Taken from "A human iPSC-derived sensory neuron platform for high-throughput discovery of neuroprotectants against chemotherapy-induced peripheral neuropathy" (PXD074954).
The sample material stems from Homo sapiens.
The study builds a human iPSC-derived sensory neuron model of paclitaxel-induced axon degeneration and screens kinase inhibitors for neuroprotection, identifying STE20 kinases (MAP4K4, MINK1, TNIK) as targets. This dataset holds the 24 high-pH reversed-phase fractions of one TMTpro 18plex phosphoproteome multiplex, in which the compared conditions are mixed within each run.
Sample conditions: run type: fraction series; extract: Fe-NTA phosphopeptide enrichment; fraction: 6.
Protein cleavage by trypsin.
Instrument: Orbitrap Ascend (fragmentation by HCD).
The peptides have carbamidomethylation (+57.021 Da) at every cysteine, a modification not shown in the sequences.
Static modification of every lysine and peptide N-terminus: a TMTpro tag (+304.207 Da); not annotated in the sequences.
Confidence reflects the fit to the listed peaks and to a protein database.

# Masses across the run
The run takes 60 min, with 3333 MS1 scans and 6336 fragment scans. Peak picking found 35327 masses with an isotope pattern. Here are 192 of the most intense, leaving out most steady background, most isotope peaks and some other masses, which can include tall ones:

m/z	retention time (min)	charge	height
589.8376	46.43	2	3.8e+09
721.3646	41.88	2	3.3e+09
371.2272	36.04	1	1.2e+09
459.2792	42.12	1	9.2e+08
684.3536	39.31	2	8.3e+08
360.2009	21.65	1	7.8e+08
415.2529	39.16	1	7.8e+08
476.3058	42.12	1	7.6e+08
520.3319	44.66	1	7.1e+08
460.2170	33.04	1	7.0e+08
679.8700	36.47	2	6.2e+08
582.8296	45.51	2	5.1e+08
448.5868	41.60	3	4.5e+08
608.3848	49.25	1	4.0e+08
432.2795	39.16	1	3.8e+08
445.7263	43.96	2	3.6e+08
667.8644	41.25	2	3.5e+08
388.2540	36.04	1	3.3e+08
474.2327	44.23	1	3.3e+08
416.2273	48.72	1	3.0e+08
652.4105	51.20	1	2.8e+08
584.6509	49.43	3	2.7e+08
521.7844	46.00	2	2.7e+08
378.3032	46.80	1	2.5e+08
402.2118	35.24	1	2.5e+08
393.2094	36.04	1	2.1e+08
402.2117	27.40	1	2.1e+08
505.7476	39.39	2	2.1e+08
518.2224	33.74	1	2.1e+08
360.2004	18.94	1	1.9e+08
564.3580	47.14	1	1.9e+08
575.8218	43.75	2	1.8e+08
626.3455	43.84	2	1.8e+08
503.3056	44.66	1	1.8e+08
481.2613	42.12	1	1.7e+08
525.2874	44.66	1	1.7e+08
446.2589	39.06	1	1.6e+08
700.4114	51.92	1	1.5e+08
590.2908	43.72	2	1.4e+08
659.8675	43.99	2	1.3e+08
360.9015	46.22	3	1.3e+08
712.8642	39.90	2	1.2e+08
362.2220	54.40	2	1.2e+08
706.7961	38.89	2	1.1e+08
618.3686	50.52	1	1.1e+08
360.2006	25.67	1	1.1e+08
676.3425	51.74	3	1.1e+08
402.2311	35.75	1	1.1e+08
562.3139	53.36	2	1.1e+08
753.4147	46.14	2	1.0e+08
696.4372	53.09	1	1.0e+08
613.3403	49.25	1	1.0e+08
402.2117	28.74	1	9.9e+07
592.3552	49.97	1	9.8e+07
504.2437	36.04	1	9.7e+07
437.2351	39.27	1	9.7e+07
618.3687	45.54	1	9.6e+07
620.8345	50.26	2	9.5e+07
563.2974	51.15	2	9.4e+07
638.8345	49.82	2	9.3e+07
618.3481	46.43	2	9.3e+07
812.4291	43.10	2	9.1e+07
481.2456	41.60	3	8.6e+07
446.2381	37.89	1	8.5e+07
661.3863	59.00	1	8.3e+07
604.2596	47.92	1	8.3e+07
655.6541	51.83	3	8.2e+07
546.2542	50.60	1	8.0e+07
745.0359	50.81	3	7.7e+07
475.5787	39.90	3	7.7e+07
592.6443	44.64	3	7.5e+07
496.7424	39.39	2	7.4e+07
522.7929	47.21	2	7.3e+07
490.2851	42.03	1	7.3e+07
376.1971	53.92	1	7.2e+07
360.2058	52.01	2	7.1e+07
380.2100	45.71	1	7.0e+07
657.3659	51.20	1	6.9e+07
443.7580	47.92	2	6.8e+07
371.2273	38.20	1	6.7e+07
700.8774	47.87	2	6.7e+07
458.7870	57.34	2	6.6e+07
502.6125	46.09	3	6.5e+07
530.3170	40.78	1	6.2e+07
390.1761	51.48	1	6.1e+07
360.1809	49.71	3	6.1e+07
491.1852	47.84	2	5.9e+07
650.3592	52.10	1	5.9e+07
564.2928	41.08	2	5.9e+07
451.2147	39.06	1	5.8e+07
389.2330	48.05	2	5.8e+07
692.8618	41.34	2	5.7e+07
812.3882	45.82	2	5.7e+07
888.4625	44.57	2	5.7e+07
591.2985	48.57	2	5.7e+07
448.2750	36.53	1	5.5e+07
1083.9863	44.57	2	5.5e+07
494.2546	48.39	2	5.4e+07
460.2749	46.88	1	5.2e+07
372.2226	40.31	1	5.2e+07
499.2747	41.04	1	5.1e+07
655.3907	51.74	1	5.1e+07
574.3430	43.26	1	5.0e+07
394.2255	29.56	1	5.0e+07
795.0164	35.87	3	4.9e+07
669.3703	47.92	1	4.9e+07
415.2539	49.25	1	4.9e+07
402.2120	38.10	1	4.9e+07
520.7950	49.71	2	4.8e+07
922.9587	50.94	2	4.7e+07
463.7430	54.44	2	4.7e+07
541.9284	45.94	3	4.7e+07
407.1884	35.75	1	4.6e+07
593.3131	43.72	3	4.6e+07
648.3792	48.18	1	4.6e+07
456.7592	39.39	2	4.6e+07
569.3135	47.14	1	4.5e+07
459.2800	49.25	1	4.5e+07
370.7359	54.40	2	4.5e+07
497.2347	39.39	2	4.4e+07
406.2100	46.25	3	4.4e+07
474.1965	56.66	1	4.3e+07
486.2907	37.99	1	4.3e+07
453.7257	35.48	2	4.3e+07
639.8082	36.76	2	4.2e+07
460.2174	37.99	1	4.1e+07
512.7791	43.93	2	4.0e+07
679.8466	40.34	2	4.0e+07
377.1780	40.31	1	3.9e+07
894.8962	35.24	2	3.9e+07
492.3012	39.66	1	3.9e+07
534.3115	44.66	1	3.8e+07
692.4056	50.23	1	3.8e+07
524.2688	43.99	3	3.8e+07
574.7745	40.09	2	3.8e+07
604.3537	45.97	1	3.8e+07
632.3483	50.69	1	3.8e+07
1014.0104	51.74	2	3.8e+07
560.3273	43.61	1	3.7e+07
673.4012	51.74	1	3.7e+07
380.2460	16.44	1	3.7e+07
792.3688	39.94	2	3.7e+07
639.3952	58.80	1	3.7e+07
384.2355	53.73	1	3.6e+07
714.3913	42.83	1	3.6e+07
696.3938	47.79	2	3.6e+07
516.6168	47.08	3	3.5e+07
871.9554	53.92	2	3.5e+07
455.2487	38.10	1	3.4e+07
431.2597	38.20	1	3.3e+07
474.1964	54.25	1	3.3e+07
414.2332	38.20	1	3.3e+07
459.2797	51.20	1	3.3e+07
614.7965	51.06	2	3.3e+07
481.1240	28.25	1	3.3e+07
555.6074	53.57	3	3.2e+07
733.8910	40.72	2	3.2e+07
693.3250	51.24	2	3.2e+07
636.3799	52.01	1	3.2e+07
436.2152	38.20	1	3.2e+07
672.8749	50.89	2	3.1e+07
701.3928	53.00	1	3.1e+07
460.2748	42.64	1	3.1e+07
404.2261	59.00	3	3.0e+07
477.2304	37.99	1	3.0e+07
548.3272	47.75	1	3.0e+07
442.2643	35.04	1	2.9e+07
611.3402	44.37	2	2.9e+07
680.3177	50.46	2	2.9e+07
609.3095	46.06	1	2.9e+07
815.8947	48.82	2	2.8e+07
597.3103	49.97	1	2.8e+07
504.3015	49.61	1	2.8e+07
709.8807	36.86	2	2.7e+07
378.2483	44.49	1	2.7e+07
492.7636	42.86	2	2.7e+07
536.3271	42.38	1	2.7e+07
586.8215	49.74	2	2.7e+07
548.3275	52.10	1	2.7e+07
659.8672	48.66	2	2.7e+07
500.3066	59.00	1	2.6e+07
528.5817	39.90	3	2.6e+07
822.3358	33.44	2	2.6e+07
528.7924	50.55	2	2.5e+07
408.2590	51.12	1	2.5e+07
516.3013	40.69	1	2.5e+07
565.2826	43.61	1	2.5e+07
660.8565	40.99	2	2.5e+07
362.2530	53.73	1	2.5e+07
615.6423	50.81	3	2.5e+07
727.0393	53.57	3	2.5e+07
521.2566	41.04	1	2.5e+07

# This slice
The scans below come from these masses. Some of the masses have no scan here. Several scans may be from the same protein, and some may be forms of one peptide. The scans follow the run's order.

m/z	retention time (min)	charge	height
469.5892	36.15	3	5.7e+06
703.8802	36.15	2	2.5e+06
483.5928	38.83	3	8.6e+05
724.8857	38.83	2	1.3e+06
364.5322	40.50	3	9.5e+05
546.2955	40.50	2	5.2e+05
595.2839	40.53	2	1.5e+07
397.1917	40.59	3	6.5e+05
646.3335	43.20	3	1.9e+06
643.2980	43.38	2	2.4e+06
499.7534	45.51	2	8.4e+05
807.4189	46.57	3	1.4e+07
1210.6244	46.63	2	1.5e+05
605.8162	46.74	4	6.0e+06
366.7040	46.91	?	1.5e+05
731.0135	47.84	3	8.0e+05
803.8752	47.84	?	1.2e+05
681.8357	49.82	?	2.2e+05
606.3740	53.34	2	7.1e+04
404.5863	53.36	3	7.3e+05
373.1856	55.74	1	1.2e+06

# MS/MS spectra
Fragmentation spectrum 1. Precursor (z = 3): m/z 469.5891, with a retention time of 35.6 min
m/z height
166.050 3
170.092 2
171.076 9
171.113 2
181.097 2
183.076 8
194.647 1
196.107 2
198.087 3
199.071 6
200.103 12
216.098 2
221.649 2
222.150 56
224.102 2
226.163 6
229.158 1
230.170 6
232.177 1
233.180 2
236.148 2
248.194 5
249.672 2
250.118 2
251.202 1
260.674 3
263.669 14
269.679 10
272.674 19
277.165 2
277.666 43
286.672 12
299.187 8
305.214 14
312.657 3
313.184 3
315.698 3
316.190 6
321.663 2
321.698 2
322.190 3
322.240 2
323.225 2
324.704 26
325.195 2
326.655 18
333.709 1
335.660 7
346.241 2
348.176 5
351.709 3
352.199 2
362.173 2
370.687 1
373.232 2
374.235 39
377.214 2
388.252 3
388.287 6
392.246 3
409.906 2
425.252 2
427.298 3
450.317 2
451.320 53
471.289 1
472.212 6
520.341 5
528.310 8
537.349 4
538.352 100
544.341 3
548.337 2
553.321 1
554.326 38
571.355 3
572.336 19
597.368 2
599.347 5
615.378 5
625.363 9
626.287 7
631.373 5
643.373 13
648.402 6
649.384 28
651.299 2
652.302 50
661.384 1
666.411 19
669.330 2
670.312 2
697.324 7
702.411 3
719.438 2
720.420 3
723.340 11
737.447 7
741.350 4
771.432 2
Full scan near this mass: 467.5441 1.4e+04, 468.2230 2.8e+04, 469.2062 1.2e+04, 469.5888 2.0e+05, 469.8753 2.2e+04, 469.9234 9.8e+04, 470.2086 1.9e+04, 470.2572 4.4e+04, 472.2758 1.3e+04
Putative peptide: S(ph)PTAQSK
Confidence in the match: firm, 99%
Source protein: Roundabout homolog 1 (ROBO1, Q9Y6N7)
Peak labels: y2 = 538.352, y1 = 451.320, b3-H2O = 652.302, y3-NH3 = 649.384, y3-H2O²⁺ = 324.704, y3 = 666.411, b3-H3PO4 = 572.336, intact tag = 305.214, b4-H3PO4 = 643.373, internal-AQ = 200.103, b4-H2O = 723.340, y2²⁺ = 269.679, y4 = 737.447, b1 = 472.212, y1²⁺ = 226.163, y3-H2O = 648.402, y2-H2O = 520.341, b4 = 741.350, internal-QS-H2O = 198.087, y4-NH3 = 720.420, y2-H2O²⁺ = 260.674, internal-QS = 216.098, b5-H3PO4 = 771.432, b3 = 670.312, y3-NH3²⁺ = 325.195, y4-H2O = 719.438, b2-H3PO4 = 471.289, y3²⁺ = 333.709

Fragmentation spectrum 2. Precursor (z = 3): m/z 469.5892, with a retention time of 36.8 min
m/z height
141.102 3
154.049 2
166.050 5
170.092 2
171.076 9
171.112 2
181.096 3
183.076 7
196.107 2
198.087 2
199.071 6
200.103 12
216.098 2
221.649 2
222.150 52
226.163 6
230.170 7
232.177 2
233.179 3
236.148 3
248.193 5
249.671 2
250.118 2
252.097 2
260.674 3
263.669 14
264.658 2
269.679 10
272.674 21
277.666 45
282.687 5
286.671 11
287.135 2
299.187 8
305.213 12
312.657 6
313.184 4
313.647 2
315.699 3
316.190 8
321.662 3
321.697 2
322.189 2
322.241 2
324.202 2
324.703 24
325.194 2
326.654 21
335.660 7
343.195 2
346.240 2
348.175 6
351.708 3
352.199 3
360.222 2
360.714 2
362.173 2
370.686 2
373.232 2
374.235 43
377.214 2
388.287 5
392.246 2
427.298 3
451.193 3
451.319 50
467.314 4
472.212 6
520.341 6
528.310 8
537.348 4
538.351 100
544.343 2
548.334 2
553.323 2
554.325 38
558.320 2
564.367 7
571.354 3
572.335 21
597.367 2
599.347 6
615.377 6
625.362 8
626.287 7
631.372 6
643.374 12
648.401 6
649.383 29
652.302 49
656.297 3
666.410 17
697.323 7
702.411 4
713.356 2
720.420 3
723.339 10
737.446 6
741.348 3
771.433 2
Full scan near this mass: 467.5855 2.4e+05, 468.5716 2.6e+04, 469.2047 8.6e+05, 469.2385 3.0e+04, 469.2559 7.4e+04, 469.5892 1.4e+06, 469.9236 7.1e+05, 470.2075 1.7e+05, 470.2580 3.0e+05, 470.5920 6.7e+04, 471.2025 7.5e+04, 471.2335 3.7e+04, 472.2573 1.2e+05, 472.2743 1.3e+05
The same precursor as scan 1. The peaks in common include that scan's b1, b4, y1, y1²⁺, y2, y2²⁺, y3 and y4.
Putative peptide: S(ph)PTAQSK
Confidence in the match: firm, 99%
Source protein: Roundabout homolog 1 (ROBO1, Q9Y6N7)
Peak labels: y2 = 538.351, y1 = 451.319, b3-H2O = 652.302, y3-NH3 = 649.383, y3-H2O²⁺ = 324.703, b3-H3PO4 = 572.335, y3 = 666.410, internal-AQ = 200.103, intact tag = 305.213, b4-H3PO4 = 643.374, b4-H2O = 723.339, y2²⁺ = 269.679, y1²⁺ = 226.163, b1 = 472.212, y4 = 737.446, y3-H2O = 648.401, y2-H2O = 520.341, y2-H2O²⁺ = 260.674, y4-NH3 = 720.420, b4 = 741.348, internal-QS = 216.098, y3-NH3²⁺ = 325.194, internal-QS-H2O = 198.087, b5-H3PO4 = 771.433, y4-H2O²⁺ = 360.222, a4 = 713.356, y4-NH3²⁺ = 360.714, internal-AQS = 287.135

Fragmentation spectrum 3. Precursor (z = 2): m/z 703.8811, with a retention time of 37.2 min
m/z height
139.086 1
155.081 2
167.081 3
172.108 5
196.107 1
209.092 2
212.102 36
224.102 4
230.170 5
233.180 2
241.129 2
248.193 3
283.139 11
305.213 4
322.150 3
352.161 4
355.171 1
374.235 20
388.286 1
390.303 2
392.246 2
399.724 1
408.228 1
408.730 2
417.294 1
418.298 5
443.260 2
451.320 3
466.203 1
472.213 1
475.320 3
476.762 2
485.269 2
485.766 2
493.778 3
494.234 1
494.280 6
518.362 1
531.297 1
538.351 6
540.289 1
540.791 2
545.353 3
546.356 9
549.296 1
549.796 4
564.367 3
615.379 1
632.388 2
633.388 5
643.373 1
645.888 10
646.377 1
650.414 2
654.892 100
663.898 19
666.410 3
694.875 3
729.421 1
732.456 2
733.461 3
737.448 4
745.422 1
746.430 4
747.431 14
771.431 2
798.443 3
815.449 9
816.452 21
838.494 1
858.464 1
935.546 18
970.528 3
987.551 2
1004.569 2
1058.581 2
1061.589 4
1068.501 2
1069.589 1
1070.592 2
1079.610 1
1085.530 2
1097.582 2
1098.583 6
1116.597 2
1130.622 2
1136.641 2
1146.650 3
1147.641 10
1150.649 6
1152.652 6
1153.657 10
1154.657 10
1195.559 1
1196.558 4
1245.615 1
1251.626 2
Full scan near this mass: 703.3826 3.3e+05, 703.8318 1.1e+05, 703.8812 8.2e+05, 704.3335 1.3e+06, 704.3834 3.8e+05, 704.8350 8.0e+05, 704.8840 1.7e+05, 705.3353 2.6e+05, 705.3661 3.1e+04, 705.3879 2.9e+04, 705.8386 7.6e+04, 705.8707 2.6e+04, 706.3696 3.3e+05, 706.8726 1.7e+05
Same neutral mass as scan 2, in a different charge state and at about the same time. The peaks in common include scan 2's b1, y1, y2, y3 and y4.
Putative peptide: S(ph)PTAQSK
Confidence in the match: firm, 99%
Source protein: Roundabout homolog 1 (ROBO1, Q9Y6N7)
Peak labels: precursor-H3PO4²⁺ = 654.892, y6 = 935.546, y2 = 538.351, intact tag = 305.213, y4 = 737.448, y1 = 451.320, y3 = 666.410, precursor-H2O²⁺ = 694.875, b5-H3PO4 = 771.431, y5 = 838.494, b1 = 472.213, b4-H3PO4 = 643.373, b6-H3PO4 = 858.464

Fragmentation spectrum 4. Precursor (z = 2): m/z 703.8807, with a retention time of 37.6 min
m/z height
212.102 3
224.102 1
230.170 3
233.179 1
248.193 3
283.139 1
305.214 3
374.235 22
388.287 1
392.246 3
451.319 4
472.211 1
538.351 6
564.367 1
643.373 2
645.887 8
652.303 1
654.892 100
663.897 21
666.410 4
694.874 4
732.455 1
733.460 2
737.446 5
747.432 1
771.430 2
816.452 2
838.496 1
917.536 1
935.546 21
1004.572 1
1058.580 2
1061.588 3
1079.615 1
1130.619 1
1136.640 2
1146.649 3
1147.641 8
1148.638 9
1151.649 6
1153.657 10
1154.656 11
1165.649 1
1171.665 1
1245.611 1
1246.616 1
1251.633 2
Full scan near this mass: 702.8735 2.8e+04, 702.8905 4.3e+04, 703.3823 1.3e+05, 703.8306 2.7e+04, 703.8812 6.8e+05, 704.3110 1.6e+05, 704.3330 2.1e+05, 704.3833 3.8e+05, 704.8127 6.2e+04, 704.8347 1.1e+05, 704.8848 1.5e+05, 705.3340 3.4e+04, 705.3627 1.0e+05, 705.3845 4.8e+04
The same precursor as scan 3 and at about the same time. Shared peaks include that scan's b1, y1, y2, y3, y4, y5 and y6.
Putative peptide: S(ph)PTAQSK
Confidence in the match: firm, 99%
Source protein: Roundabout homolog 1 (ROBO1, Q9Y6N7)
Peak labels: precursor-H3PO4²⁺ = 654.892, y6 = 935.546, y2 = 538.351, y4 = 737.446, precursor-H2O²⁺ = 694.874, y1 = 451.319, y3 = 666.410, intact tag = 305.214, b5-H3PO4 = 771.430, b4-H3PO4 = 643.373, y6-H2O = 917.536, b1 = 472.211, y5 = 838.496, b3-H2O = 652.303

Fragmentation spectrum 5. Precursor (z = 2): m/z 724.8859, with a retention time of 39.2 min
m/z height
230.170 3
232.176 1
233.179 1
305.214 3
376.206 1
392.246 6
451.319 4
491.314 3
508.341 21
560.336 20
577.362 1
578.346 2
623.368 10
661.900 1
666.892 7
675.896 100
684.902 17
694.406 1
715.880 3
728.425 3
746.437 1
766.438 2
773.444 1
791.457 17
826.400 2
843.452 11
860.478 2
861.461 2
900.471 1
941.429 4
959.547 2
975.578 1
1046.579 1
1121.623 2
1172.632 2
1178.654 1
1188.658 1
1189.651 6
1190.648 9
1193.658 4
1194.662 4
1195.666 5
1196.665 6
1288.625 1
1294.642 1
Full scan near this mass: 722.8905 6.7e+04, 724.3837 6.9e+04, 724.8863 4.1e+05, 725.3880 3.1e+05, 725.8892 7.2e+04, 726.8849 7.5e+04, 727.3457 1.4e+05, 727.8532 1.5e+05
Putative peptide: SPS(ph)QDVK
Confidence in the match: good, 85%
Source protein: Zinc finger MIZ domain-containing protein 1 (ZMIZ1, Q9ULJ6) (or a close relative)
Peak labels: precursor-H3PO4²⁺ = 675.896, b1 = 392.246, y1 = 451.319, precursor-H2O²⁺ = 715.880, intact tag = 305.214, y6-H3PO4 = 959.547, b6-H3PO4 = 900.471

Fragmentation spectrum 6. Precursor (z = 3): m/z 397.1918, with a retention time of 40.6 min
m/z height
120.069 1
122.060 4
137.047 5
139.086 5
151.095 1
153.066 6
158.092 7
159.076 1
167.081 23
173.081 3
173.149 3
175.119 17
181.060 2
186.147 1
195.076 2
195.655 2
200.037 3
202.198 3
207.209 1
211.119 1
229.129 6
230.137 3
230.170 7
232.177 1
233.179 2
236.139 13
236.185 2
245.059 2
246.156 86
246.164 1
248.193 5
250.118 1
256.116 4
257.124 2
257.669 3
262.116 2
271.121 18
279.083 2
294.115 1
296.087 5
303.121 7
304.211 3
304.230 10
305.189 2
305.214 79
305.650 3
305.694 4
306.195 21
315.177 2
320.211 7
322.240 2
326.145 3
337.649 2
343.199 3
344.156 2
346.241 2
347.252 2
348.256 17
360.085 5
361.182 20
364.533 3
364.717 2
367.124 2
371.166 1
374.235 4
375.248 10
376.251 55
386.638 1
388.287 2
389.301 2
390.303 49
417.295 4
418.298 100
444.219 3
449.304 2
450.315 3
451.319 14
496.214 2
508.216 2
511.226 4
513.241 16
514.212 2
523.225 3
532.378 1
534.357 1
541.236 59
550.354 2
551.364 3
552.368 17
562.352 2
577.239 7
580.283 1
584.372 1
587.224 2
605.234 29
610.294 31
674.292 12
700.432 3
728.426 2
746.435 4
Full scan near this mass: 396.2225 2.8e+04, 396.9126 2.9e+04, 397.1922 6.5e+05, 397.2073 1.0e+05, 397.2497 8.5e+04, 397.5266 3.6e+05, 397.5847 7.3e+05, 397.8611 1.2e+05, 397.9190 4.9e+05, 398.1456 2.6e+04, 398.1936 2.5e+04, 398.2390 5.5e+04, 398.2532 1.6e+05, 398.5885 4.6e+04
Putative peptide: LPS(ph)M(ox)DAR
Confidence in the match: firm, 99%
Source protein: Roundabout homolog 1 (ROBO1, Q9Y6N7)
Peak labels: b1 = 418.298, y2 = 246.156, intact tag = 305.214, a1 = 390.303, y3 = 361.182, y1 = 175.119, y6-H3PO4 = 674.292, y5-H3PO4 = 577.239, y1-NH3 = 158.092, y2-NH3 = 229.129, y4-CH4SO = 444.219, precursor-H3PO4³⁺ = 364.533, y3-NH3 = 344.156, y6-H3PO4²⁺ = 337.649, y4 = 508.216, b3-H3PO4 = 584.372, y6²⁺ = 386.638

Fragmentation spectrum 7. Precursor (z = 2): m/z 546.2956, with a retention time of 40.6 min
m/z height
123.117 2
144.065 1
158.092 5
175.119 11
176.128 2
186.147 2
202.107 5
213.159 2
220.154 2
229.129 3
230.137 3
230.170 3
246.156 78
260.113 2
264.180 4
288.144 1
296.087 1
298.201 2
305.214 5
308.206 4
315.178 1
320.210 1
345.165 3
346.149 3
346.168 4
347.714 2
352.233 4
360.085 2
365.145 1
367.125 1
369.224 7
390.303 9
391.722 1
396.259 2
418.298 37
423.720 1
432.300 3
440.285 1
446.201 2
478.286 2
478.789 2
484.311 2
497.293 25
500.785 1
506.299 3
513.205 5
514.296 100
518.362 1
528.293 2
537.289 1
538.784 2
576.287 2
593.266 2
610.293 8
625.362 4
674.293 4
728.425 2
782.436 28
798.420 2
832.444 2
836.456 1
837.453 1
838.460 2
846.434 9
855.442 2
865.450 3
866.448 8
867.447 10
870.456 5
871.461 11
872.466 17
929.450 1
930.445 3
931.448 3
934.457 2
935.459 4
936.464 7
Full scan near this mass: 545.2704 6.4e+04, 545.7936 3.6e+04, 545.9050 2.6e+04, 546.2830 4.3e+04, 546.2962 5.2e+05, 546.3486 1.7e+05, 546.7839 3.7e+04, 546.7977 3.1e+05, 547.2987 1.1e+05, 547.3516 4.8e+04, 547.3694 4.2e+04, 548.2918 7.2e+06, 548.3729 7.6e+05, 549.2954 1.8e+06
Against scan 6, the neutral mass is about 97.98 Da lighter. Shared peaks include that scan's b1, y1 and y2.
Putative peptide: LPS(-h2o)M(ox)DAR
Confidence in the match: good, 85%
Source protein: Roundabout homolog 1 (ROBO1, Q9Y6N7)
Peak labels: precursor-CH4SO²⁺ = 514.296, y2 = 246.156, b1 = 418.298, b5-CH4SO = 782.436, y1 = 175.119, b5 = 846.434, a1 = 390.303, y6-CH4SO = 610.293, intact tag = 305.214, y1-NH3 = 158.092, y6 = 674.293, y2-NH3 = 229.129, precursor-H2O²⁺ = 537.289

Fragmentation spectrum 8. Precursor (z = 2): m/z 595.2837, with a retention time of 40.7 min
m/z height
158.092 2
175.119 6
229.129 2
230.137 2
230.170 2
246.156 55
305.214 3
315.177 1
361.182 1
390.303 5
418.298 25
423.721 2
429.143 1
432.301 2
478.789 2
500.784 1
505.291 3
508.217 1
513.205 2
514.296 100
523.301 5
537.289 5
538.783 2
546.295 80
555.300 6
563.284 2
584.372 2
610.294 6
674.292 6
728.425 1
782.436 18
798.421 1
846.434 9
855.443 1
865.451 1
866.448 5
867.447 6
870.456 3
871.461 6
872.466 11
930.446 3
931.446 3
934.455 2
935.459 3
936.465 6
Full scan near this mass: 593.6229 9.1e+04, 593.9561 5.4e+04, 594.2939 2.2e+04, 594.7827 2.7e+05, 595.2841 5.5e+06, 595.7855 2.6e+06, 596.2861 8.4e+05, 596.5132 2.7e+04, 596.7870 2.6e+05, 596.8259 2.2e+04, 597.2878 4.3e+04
The same neutral mass as scan 6, in a different charge state and at about the same time. Shared peaks include scan 6's b1, y1, y2, y3 and y4.
Putative peptide: LPS(ph)M(ox)DAR
Confidence in the match: firm, 99%
Source protein: Roundabout homolog 1 (ROBO1, Q9Y6N7)
Peak labels: precursor-H3PO4²⁺ = 546.295, y2 = 246.156, b1 = 418.298, b5-H3PO4 = 846.434, y1 = 175.119, y6-H3PO4 = 674.292, a1 = 390.303, intact tag = 305.214, y2-NH3 = 229.129, y1-NH3 = 158.092, precursor-CH4SO²⁺ = 563.284, b3-H3PO4 = 584.372, y4 = 508.217, y3 = 361.182

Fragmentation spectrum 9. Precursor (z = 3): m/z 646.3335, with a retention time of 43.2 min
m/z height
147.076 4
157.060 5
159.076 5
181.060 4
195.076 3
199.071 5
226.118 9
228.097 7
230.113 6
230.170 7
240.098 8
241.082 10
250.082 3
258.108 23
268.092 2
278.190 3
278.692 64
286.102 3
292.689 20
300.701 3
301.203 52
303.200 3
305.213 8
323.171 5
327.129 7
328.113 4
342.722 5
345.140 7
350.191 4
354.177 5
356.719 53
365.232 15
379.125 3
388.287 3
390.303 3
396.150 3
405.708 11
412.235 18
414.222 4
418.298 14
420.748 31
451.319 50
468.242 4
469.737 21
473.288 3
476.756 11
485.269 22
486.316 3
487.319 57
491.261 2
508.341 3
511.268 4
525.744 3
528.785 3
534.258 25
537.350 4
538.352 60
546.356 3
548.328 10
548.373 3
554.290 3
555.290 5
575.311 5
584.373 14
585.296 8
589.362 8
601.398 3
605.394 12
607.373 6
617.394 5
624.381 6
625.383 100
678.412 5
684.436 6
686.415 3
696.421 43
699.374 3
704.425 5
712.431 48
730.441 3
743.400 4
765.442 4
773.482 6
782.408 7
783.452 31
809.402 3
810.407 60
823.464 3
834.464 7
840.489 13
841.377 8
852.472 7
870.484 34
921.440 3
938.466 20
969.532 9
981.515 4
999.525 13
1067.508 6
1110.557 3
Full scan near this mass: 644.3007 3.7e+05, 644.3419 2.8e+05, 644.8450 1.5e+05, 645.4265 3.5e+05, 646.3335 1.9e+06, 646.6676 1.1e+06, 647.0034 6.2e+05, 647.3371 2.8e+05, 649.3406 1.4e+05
Putative peptide: LS(ph)PQQESSASSK
Confidence in the match: firm, 99%
Source protein: Zinc finger protein 40 (HIVEP1, P15822)
Peak labels: y3 = 625.383, y2 = 538.352, b4 = 810.407, b2-H3PO4 = 487.319, y1 = 451.319, b4-H3PO4 = 712.431, y4 = 696.421, y6 = 870.484, y5 = 783.452, internal-QE = 258.108, b5 = 938.466, b3-H3PO4 = 584.373, b1 = 418.298, b5-H3PO4 = 840.489, y7 = 999.525, b6-H3PO4 = 969.532, internal-PQ = 226.118, intact tag = 305.213, b2 = 585.296, internal-QE-H2O = 240.098, y6-H2O = 852.472, internal-QES = 345.140, a4 = 782.408, internal-QES-H2O = 327.129, b6 = 1067.508, y3-H2O = 607.373, internal-QE-CO = 230.113, internal-SA = 159.076, y8-H2O²⁺ = 555.290, y4-H2O = 678.412, internal-PQQ = 354.177, y5-H2O = 765.442, y7-H2O = 981.515, a1 = 390.303, b5-NH3 = 921.440, y8-NH3 = 1110.557, y7-H2O²⁺ = 491.261

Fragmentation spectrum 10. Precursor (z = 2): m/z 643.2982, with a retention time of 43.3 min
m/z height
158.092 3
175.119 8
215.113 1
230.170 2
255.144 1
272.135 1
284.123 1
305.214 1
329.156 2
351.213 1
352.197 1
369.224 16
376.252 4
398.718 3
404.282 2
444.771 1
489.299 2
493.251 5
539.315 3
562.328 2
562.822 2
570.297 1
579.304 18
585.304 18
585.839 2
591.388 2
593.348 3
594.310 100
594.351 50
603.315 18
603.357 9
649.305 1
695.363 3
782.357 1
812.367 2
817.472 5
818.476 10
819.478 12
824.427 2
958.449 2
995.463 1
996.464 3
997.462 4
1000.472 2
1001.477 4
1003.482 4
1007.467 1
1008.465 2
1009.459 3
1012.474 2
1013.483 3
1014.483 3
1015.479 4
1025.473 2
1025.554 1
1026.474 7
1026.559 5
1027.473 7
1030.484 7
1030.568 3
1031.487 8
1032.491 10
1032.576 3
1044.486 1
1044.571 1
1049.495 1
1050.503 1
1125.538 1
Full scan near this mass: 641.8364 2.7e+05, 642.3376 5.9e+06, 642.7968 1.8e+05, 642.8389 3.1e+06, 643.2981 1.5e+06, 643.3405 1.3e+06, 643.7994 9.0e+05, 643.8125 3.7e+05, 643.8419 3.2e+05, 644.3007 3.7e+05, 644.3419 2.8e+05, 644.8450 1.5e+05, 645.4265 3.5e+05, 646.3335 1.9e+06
Putative peptide: AYSS(ph)FGGGR
Confidence in the match: tentative, 55%
Runners-up: AYS(ph)SFGGGR (tentative, 40%)
Source protein: Eukaryotic translation initiation factor 4H (EIF4H, Q15056)
Peak labels (first sequence): precursor-H3PO4²⁺ = 594.310, y1 = 175.119, y5 = 493.251, b1 = 376.252, b2 = 539.315, y1-NH3 = 158.092, b4-H3PO4 = 695.363, b8-H3PO4 13C = 1014.483, b8-H3PO4 = 1013.483, y8-H3PO4 = 812.367, y4-NH3 = 329.156, intact tag = 305.214, y7-H3PO4 = 649.305, y2-NH3 = 215.113, y3-NH3 = 272.135

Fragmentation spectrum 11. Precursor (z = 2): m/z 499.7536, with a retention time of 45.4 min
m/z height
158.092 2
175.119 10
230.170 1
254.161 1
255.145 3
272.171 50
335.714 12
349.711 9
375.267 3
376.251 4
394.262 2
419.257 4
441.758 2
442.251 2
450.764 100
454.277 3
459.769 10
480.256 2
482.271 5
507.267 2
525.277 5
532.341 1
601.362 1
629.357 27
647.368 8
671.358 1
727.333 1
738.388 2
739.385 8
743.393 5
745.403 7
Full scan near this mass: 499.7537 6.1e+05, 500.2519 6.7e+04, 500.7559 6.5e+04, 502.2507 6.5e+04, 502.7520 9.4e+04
Putative peptide: no reliable match

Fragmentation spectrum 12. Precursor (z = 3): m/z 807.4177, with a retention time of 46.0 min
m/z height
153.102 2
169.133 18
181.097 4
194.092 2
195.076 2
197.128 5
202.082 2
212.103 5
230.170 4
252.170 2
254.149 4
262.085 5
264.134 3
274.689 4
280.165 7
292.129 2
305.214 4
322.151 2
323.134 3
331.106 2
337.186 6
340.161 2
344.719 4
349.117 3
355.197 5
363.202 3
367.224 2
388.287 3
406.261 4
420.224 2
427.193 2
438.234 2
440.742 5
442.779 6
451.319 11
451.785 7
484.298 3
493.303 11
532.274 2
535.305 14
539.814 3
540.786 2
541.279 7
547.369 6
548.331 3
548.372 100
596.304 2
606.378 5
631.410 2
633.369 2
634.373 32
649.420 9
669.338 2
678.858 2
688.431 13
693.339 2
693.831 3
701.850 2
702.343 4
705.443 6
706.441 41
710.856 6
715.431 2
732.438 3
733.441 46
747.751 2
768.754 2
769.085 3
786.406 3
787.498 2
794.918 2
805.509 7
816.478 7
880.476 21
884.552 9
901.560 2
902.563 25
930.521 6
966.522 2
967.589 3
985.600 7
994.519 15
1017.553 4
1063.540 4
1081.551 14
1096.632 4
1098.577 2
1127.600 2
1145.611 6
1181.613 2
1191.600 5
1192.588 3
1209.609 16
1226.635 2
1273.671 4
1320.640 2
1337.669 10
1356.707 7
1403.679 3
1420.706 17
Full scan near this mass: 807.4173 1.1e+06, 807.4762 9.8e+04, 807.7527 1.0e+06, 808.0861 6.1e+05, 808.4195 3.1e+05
Putative peptide: TEVVM(ox)NSQQT(ph)PVGTPK
Confidence in the match: firm, 99%
Source protein: Paralemmin-1 (PALM, O75781)
Peak labels: y2 = 548.372, b4 = 733.441, y4 = 706.441, b3 = 634.373, y6 = 902.563, b5 = 880.476, internal-PV-CO = 169.133, b10-H3PO4 = 1420.706, b8 = 1209.609, b6 = 994.519, b2 = 535.305, b7 = 1081.551, y4-H2O = 688.431, y1 = 451.319, y7-H3PO4²⁺ = 493.303, b9 = 1337.669, y3 = 649.420, y6-H2O = 884.552, y7-H3PO4 = 985.600, y6²⁺ = 451.785, y5 = 805.509, b5-CH4SO = 816.478, b6-CH4SO = 930.521, a4 = 705.443, y6-H2O²⁺ = 442.779, b8-CH4SO = 1145.611, b8-H2O = 1191.600, internal-PVGT = 355.197, internal-PV = 197.128, internal-M(ox)N = 262.085, a3 = 606.378, b1 = 406.261, b9-CH4SO = 1273.671, b7-CH4SO = 1017.553, y4-H2O²⁺ = 344.719, b7-H2O = 1063.540, internal-PVG = 254.149, intact tag = 305.214, y2²⁺ = 274.689, b8-NH3 = 1192.588, internal-M(ox)NS = 349.117, internal-NS = 202.082, a8 = 1181.613, y3-H2O = 631.410, b9-NH3 = 1320.640, y5-H2O = 787.498, b4-H2O = 715.431, a6 = 966.522, internal-M(ox)NS-H2O = 331.106

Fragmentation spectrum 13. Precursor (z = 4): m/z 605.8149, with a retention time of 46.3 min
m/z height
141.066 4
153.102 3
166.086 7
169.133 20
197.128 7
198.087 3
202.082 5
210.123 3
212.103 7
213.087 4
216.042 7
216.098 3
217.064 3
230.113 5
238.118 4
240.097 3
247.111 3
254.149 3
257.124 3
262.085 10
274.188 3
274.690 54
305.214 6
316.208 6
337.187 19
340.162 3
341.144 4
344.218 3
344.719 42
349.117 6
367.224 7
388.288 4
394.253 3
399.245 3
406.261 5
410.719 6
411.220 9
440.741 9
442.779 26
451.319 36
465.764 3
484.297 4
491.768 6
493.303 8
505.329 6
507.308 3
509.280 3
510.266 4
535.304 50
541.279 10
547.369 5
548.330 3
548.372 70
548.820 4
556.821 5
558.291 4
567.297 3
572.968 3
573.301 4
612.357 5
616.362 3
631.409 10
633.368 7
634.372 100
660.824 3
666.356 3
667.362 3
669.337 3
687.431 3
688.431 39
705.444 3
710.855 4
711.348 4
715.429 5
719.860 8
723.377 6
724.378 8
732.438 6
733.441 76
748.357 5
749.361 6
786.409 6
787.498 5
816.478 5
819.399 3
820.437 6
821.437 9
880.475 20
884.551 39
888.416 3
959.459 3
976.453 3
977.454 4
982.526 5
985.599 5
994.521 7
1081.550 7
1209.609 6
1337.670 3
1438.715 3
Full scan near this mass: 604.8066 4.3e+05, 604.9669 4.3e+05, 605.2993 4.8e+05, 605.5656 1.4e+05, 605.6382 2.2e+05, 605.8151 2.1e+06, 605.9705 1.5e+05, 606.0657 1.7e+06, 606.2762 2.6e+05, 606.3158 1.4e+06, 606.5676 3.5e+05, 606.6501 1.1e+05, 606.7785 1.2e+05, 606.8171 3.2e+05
Same neutral mass as scan 12, in a different charge state and at about the same time. A modification may sit on another residue here, which would move the fragments between the two sites. Shared peaks include that scan's b5, b6, b7, b8, b9, y1, y2 and y2²⁺.
Putative peptide: TEVVM(ox)NSQQTPVGT(ph)PK
Confidence in the match: firm, 99%
Source protein: Paralemmin-1 (PALM, O75781)
Peak labels: b3 = 634.372, b4 = 733.441, y2 = 548.372, y2²⁺ = 274.690, b2 = 535.304, y4-H3PO4²⁺ = 344.719, y4-H3PO4 = 688.431, y6-H3PO4 = 884.551, y1 = 451.319, y6-H3PO4²⁺ = 442.779, b5 = 880.475, internal-PV-CO = 169.133, internal-M(ox)N = 262.085, y3-H3PO4 = 631.409, y7-H3PO4²⁺ = 493.303, internal-QT-H2O = 212.103, b6 = 994.521, b7 = 1081.550, internal-PV = 197.128, y6²⁺ = 491.768, y4 = 786.409, b8 = 1209.609, internal-M(ox)NS = 349.117, y3-H3PO4²⁺ = 316.208, intact tag = 305.214, y5-H3PO4 = 787.498, b5-CH4SO = 816.478, internal-QT = 230.113, y7-H3PO4 = 985.599, b4-H2O = 715.429, b1 = 406.261, internal-NS = 202.082, y6 = 982.526, a4 = 705.444, internal-QQ = 257.124, internal-SQ = 216.098, internal-PVG = 254.149, b3-H2O = 616.362, internal-VM(ox) = 247.111, b10 = 1438.715, b9 = 1337.670, a2 = 507.308, internal-SQ-H2O = 198.087, y5-H3PO4²⁺ = 394.253

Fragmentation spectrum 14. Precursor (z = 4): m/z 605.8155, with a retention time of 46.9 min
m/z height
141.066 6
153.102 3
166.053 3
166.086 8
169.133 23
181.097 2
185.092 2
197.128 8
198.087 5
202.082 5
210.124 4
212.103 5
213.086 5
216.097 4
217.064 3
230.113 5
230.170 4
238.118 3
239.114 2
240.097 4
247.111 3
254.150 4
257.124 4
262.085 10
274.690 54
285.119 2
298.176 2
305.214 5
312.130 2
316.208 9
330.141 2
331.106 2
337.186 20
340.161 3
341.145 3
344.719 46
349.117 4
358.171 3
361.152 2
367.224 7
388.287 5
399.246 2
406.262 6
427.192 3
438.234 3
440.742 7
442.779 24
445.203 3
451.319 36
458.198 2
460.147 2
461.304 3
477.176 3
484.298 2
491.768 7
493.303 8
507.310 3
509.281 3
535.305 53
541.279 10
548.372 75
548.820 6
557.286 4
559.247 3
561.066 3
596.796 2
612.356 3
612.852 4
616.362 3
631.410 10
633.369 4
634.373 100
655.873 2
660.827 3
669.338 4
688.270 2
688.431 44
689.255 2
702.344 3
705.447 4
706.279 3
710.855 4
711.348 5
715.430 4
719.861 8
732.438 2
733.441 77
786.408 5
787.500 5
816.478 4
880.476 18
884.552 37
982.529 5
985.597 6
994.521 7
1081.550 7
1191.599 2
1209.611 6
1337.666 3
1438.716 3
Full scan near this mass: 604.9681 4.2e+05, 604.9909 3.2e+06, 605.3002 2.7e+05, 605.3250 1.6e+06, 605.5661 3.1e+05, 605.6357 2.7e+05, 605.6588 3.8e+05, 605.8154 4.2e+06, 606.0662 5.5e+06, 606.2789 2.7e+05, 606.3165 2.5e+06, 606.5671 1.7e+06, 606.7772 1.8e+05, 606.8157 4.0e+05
Same neutral mass as scan 12, at another charge. A modification may sit on another residue here, which would move the fragments between the two sites. Shared peaks include scan 12's b5, b6, b7, b8, b9, y1, y2 and y2²⁺.
Putative peptide: TEVVM(ox)NSQQTPVGT(ph)PK
Confidence in the match: firm, 99%
Source protein: Paralemmin-1 (PALM, O75781)
Peak labels: b3 = 634.373, b4 = 733.441, y2 = 548.372, y2²⁺ = 274.690, b2 = 535.305, y4-H3PO4²⁺ = 344.719, y4-H3PO4 = 688.431, y6-H3PO4 = 884.552, y1 = 451.319, y6-H3PO4²⁺ = 442.779, internal-PV-CO = 169.133, b5 = 880.476, internal-M(ox)N = 262.085, y3-H3PO4 = 631.410, y3-H3PO4²⁺ = 316.208, y7-H3PO4²⁺ = 493.303, internal-PV = 197.128, y6²⁺ = 491.768, b6 = 994.521, b7 = 1081.550, y7-H3PO4 = 985.597, b8 = 1209.611, b1 = 406.262, y4 = 786.408, internal-QT = 230.113, intact tag = 305.214, y6 = 982.529, internal-SQ-H2O = 198.087, y5-H3PO4 = 787.500, internal-QT-H2O = 212.103, internal-NS = 202.082, b4-H2O = 715.430, internal-QQ = 257.124, internal-M(ox)NS = 349.117, a4 = 705.447, b5-CH4SO = 816.478, internal-PVG = 254.150, internal-SQ = 216.097, internal-M(ox)NSQ = 477.176, b10 = 1438.716, a2 = 507.310, internal-QQT = 358.171, internal-SQQT = 445.203, b3-H2O = 616.362, internal-VM(ox) = 247.111, b9 = 1337.666, internal-QQT-H2O = 340.161, internal-NSQ = 330.141, internal-TPV = 298.176, internal-M(ox)NS-H2O = 331.106, internal-NSQQ = 458.198, b8-H2O = 1191.599, internal-NSQ-H2O = 312.130, internal-VM(ox)N = 361.152

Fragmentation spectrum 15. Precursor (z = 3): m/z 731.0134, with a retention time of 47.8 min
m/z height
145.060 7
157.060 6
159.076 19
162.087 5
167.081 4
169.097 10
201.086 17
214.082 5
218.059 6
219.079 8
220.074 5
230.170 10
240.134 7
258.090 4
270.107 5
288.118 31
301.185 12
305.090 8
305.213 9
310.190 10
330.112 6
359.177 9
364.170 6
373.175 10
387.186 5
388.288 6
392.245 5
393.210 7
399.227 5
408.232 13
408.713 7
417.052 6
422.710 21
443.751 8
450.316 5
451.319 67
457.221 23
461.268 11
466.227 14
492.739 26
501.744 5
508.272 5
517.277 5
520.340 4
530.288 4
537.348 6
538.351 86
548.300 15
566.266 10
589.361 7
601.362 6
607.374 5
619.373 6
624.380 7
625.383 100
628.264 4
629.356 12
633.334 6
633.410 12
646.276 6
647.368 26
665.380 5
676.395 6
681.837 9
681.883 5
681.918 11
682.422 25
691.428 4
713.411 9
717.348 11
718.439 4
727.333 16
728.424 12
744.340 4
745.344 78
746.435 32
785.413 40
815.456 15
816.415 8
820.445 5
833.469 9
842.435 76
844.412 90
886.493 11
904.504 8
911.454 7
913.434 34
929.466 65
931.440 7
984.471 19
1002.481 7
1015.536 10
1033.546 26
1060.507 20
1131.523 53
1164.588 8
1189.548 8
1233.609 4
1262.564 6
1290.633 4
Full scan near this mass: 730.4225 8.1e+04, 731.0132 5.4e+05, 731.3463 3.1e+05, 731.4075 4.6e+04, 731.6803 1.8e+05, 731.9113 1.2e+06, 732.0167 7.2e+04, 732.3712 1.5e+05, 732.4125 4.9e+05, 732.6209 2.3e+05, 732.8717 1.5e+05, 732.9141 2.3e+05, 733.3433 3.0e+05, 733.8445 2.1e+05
Putative peptide: SS(ph)SVVSAEMSGCSSK
Confidence in the match: good, 90%
Source protein: cGMP-inhibited 3',5'-cyclic phosphodiesterase 3A (PDE3A, Q14432)
Peak labels: y3 = 625.383, b5 = 844.412, y2 = 538.351, b4 = 745.344, y5 = 842.435, y1 = 451.319, y6 = 929.466, b8 = 1131.523, y4 = 785.413, b6-H2O = 913.434, b5-H3PO4 = 746.435, internal-SAE = 288.118, b8-H3PO4 = 1033.546, b4-H3PO4 = 647.368, y7 = 1060.507, b7-H2O = 984.471, internal-SA = 159.076, internal-AE = 201.086, b4-H2O = 727.333, b3-H3PO4 = 548.300, b2-H3PO4 = 461.268, a4 = 717.348, intact tag = 305.213, b6-H3PO4 = 833.469, a5 = 816.415, b9-H3PO4 = 1164.588, internal-MS = 219.079, b7-H3PO4 = 904.504, y8 = 1189.548, internal-SGC = 305.090, y6-H2O = 911.454, b7 = 1002.481, y4²⁺ = 393.210, b6 = 931.440, internal-SG = 145.060, b3 = 646.276, b9 = 1262.564, internal-GC = 218.059, y3-H2O = 607.374, internal-VSAE = 387.186, b1 = 392.245, internal-SAE-H2O = 270.107, y2-H2O = 520.340, b3-H2O = 628.264

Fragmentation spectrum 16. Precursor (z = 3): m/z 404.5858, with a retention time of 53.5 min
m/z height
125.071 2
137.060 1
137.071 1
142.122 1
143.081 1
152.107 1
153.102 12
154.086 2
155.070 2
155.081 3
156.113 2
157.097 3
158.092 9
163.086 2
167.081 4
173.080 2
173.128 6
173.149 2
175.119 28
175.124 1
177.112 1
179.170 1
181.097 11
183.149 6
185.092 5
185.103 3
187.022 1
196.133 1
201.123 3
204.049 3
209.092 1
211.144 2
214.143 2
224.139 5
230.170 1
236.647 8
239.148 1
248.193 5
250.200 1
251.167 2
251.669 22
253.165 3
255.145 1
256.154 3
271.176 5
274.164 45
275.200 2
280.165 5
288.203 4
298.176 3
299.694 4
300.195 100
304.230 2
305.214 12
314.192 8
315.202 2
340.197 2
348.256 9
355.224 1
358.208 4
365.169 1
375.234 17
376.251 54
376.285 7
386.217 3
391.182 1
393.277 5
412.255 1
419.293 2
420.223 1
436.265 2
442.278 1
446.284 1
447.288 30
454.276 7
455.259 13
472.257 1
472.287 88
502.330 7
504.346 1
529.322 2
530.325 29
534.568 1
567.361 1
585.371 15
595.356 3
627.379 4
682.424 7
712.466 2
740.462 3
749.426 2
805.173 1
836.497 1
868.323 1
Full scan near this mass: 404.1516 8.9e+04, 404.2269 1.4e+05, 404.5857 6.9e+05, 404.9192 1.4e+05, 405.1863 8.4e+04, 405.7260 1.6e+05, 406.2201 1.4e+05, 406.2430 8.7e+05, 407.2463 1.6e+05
Putative peptide: AAT(-h2o)PLPSLR
Confidence in the match: good, 90%
Source protein: TSC22 domain family protein 4 (TSC22D4, Q9Y3Q8)
Peak labels: y4 = 472.287, b1 = 376.251, b2 = 447.288, b3 = 530.325, y1 = 175.119, y3 = 375.234, y5 = 585.371, y4-NH3 = 455.259, internal-T(-h2o)P-CO = 153.102, intact tag = 305.214, internal-T(-h2o)P = 181.097, y1-NH3 = 158.092, a1 = 348.256, y4²⁺ = 236.647, y6 = 682.424, y4-H2O = 454.276, a3 = 502.330, internal-SL-CO = 173.128, internal-PL-CO = 183.149, internal-PS = 185.092, internal-LPS-H2O = 280.165, y2-NH3 = 271.176, b4 = 627.379, internal-PS-H2O = 167.081, y2 = 288.203, y3-NH3 = 358.208, internal-PS-CO = 157.097, internal-AT(-h2o) = 155.081, b5 = 740.462, internal-SL = 201.123, internal-LPS = 298.176, a5 = 712.466, a2 = 419.293, internal-T(-h2o)P-H2O = 163.086, internal-PL = 211.144, y5-H2O = 567.361, y8 = 836.497, internal-AT(-h2o)-H2O = 137.071

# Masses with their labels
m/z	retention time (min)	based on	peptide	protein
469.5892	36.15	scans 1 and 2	S(ph)PTAQSK	ROBO1
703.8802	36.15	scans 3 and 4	S(ph)PTAQSK	ROBO1
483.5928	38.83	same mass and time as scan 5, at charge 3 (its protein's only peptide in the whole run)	SPS(ph)QDVK	ZMIZ1 (or a close relative) (rests on one peptide)
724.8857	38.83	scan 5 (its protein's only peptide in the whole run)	SPS(ph)QDVK	ZMIZ1 (or a close relative) (rests on one peptide)
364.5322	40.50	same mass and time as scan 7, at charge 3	LPS(-h2o)M(ox)DAR	ROBO1
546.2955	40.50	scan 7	LPS(-h2o)M(ox)DAR	ROBO1
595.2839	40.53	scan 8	LPS(ph)M(ox)DAR	ROBO1
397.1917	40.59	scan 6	LPS(ph)M(ox)DAR	ROBO1
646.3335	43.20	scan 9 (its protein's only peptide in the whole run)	LS(ph)PQQESSASSK	HIVEP1 (rests on one peptide)
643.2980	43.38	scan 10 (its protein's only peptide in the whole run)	AYSS(ph)FGGGR (site uncertain)	EIF4H (rests on one peptide)
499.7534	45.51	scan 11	no label	-
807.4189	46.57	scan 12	TEVVM(ox)NSQQT(ph)PVGTPK	PALM
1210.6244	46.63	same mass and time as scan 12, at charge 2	TEVVM(ox)NSQQT(ph)PVGTPK	PALM
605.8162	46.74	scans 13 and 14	TEVVM(ox)NSQQTPVGT(ph)PK	PALM
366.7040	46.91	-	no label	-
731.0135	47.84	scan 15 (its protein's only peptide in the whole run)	SS(ph)SVVSAEMSGCSSK	PDE3A (rests on one peptide)
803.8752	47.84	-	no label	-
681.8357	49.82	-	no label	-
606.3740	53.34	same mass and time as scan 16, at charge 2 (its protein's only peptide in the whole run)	AAT(-h2o)PLPSLR	TSC22D4 (rests on one peptide)
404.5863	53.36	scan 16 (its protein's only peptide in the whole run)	AAT(-h2o)PLPSLR	TSC22D4 (rests on one peptide)
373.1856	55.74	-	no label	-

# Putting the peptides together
- Scans 1, 2, 3, 4, 6, 7 and 8: 2 peptides of Roundabout homolog 1 (ROBO1, Q9Y6N7). These scans cover residues 1492-1498 and 1511-1517 of its 1651 residues.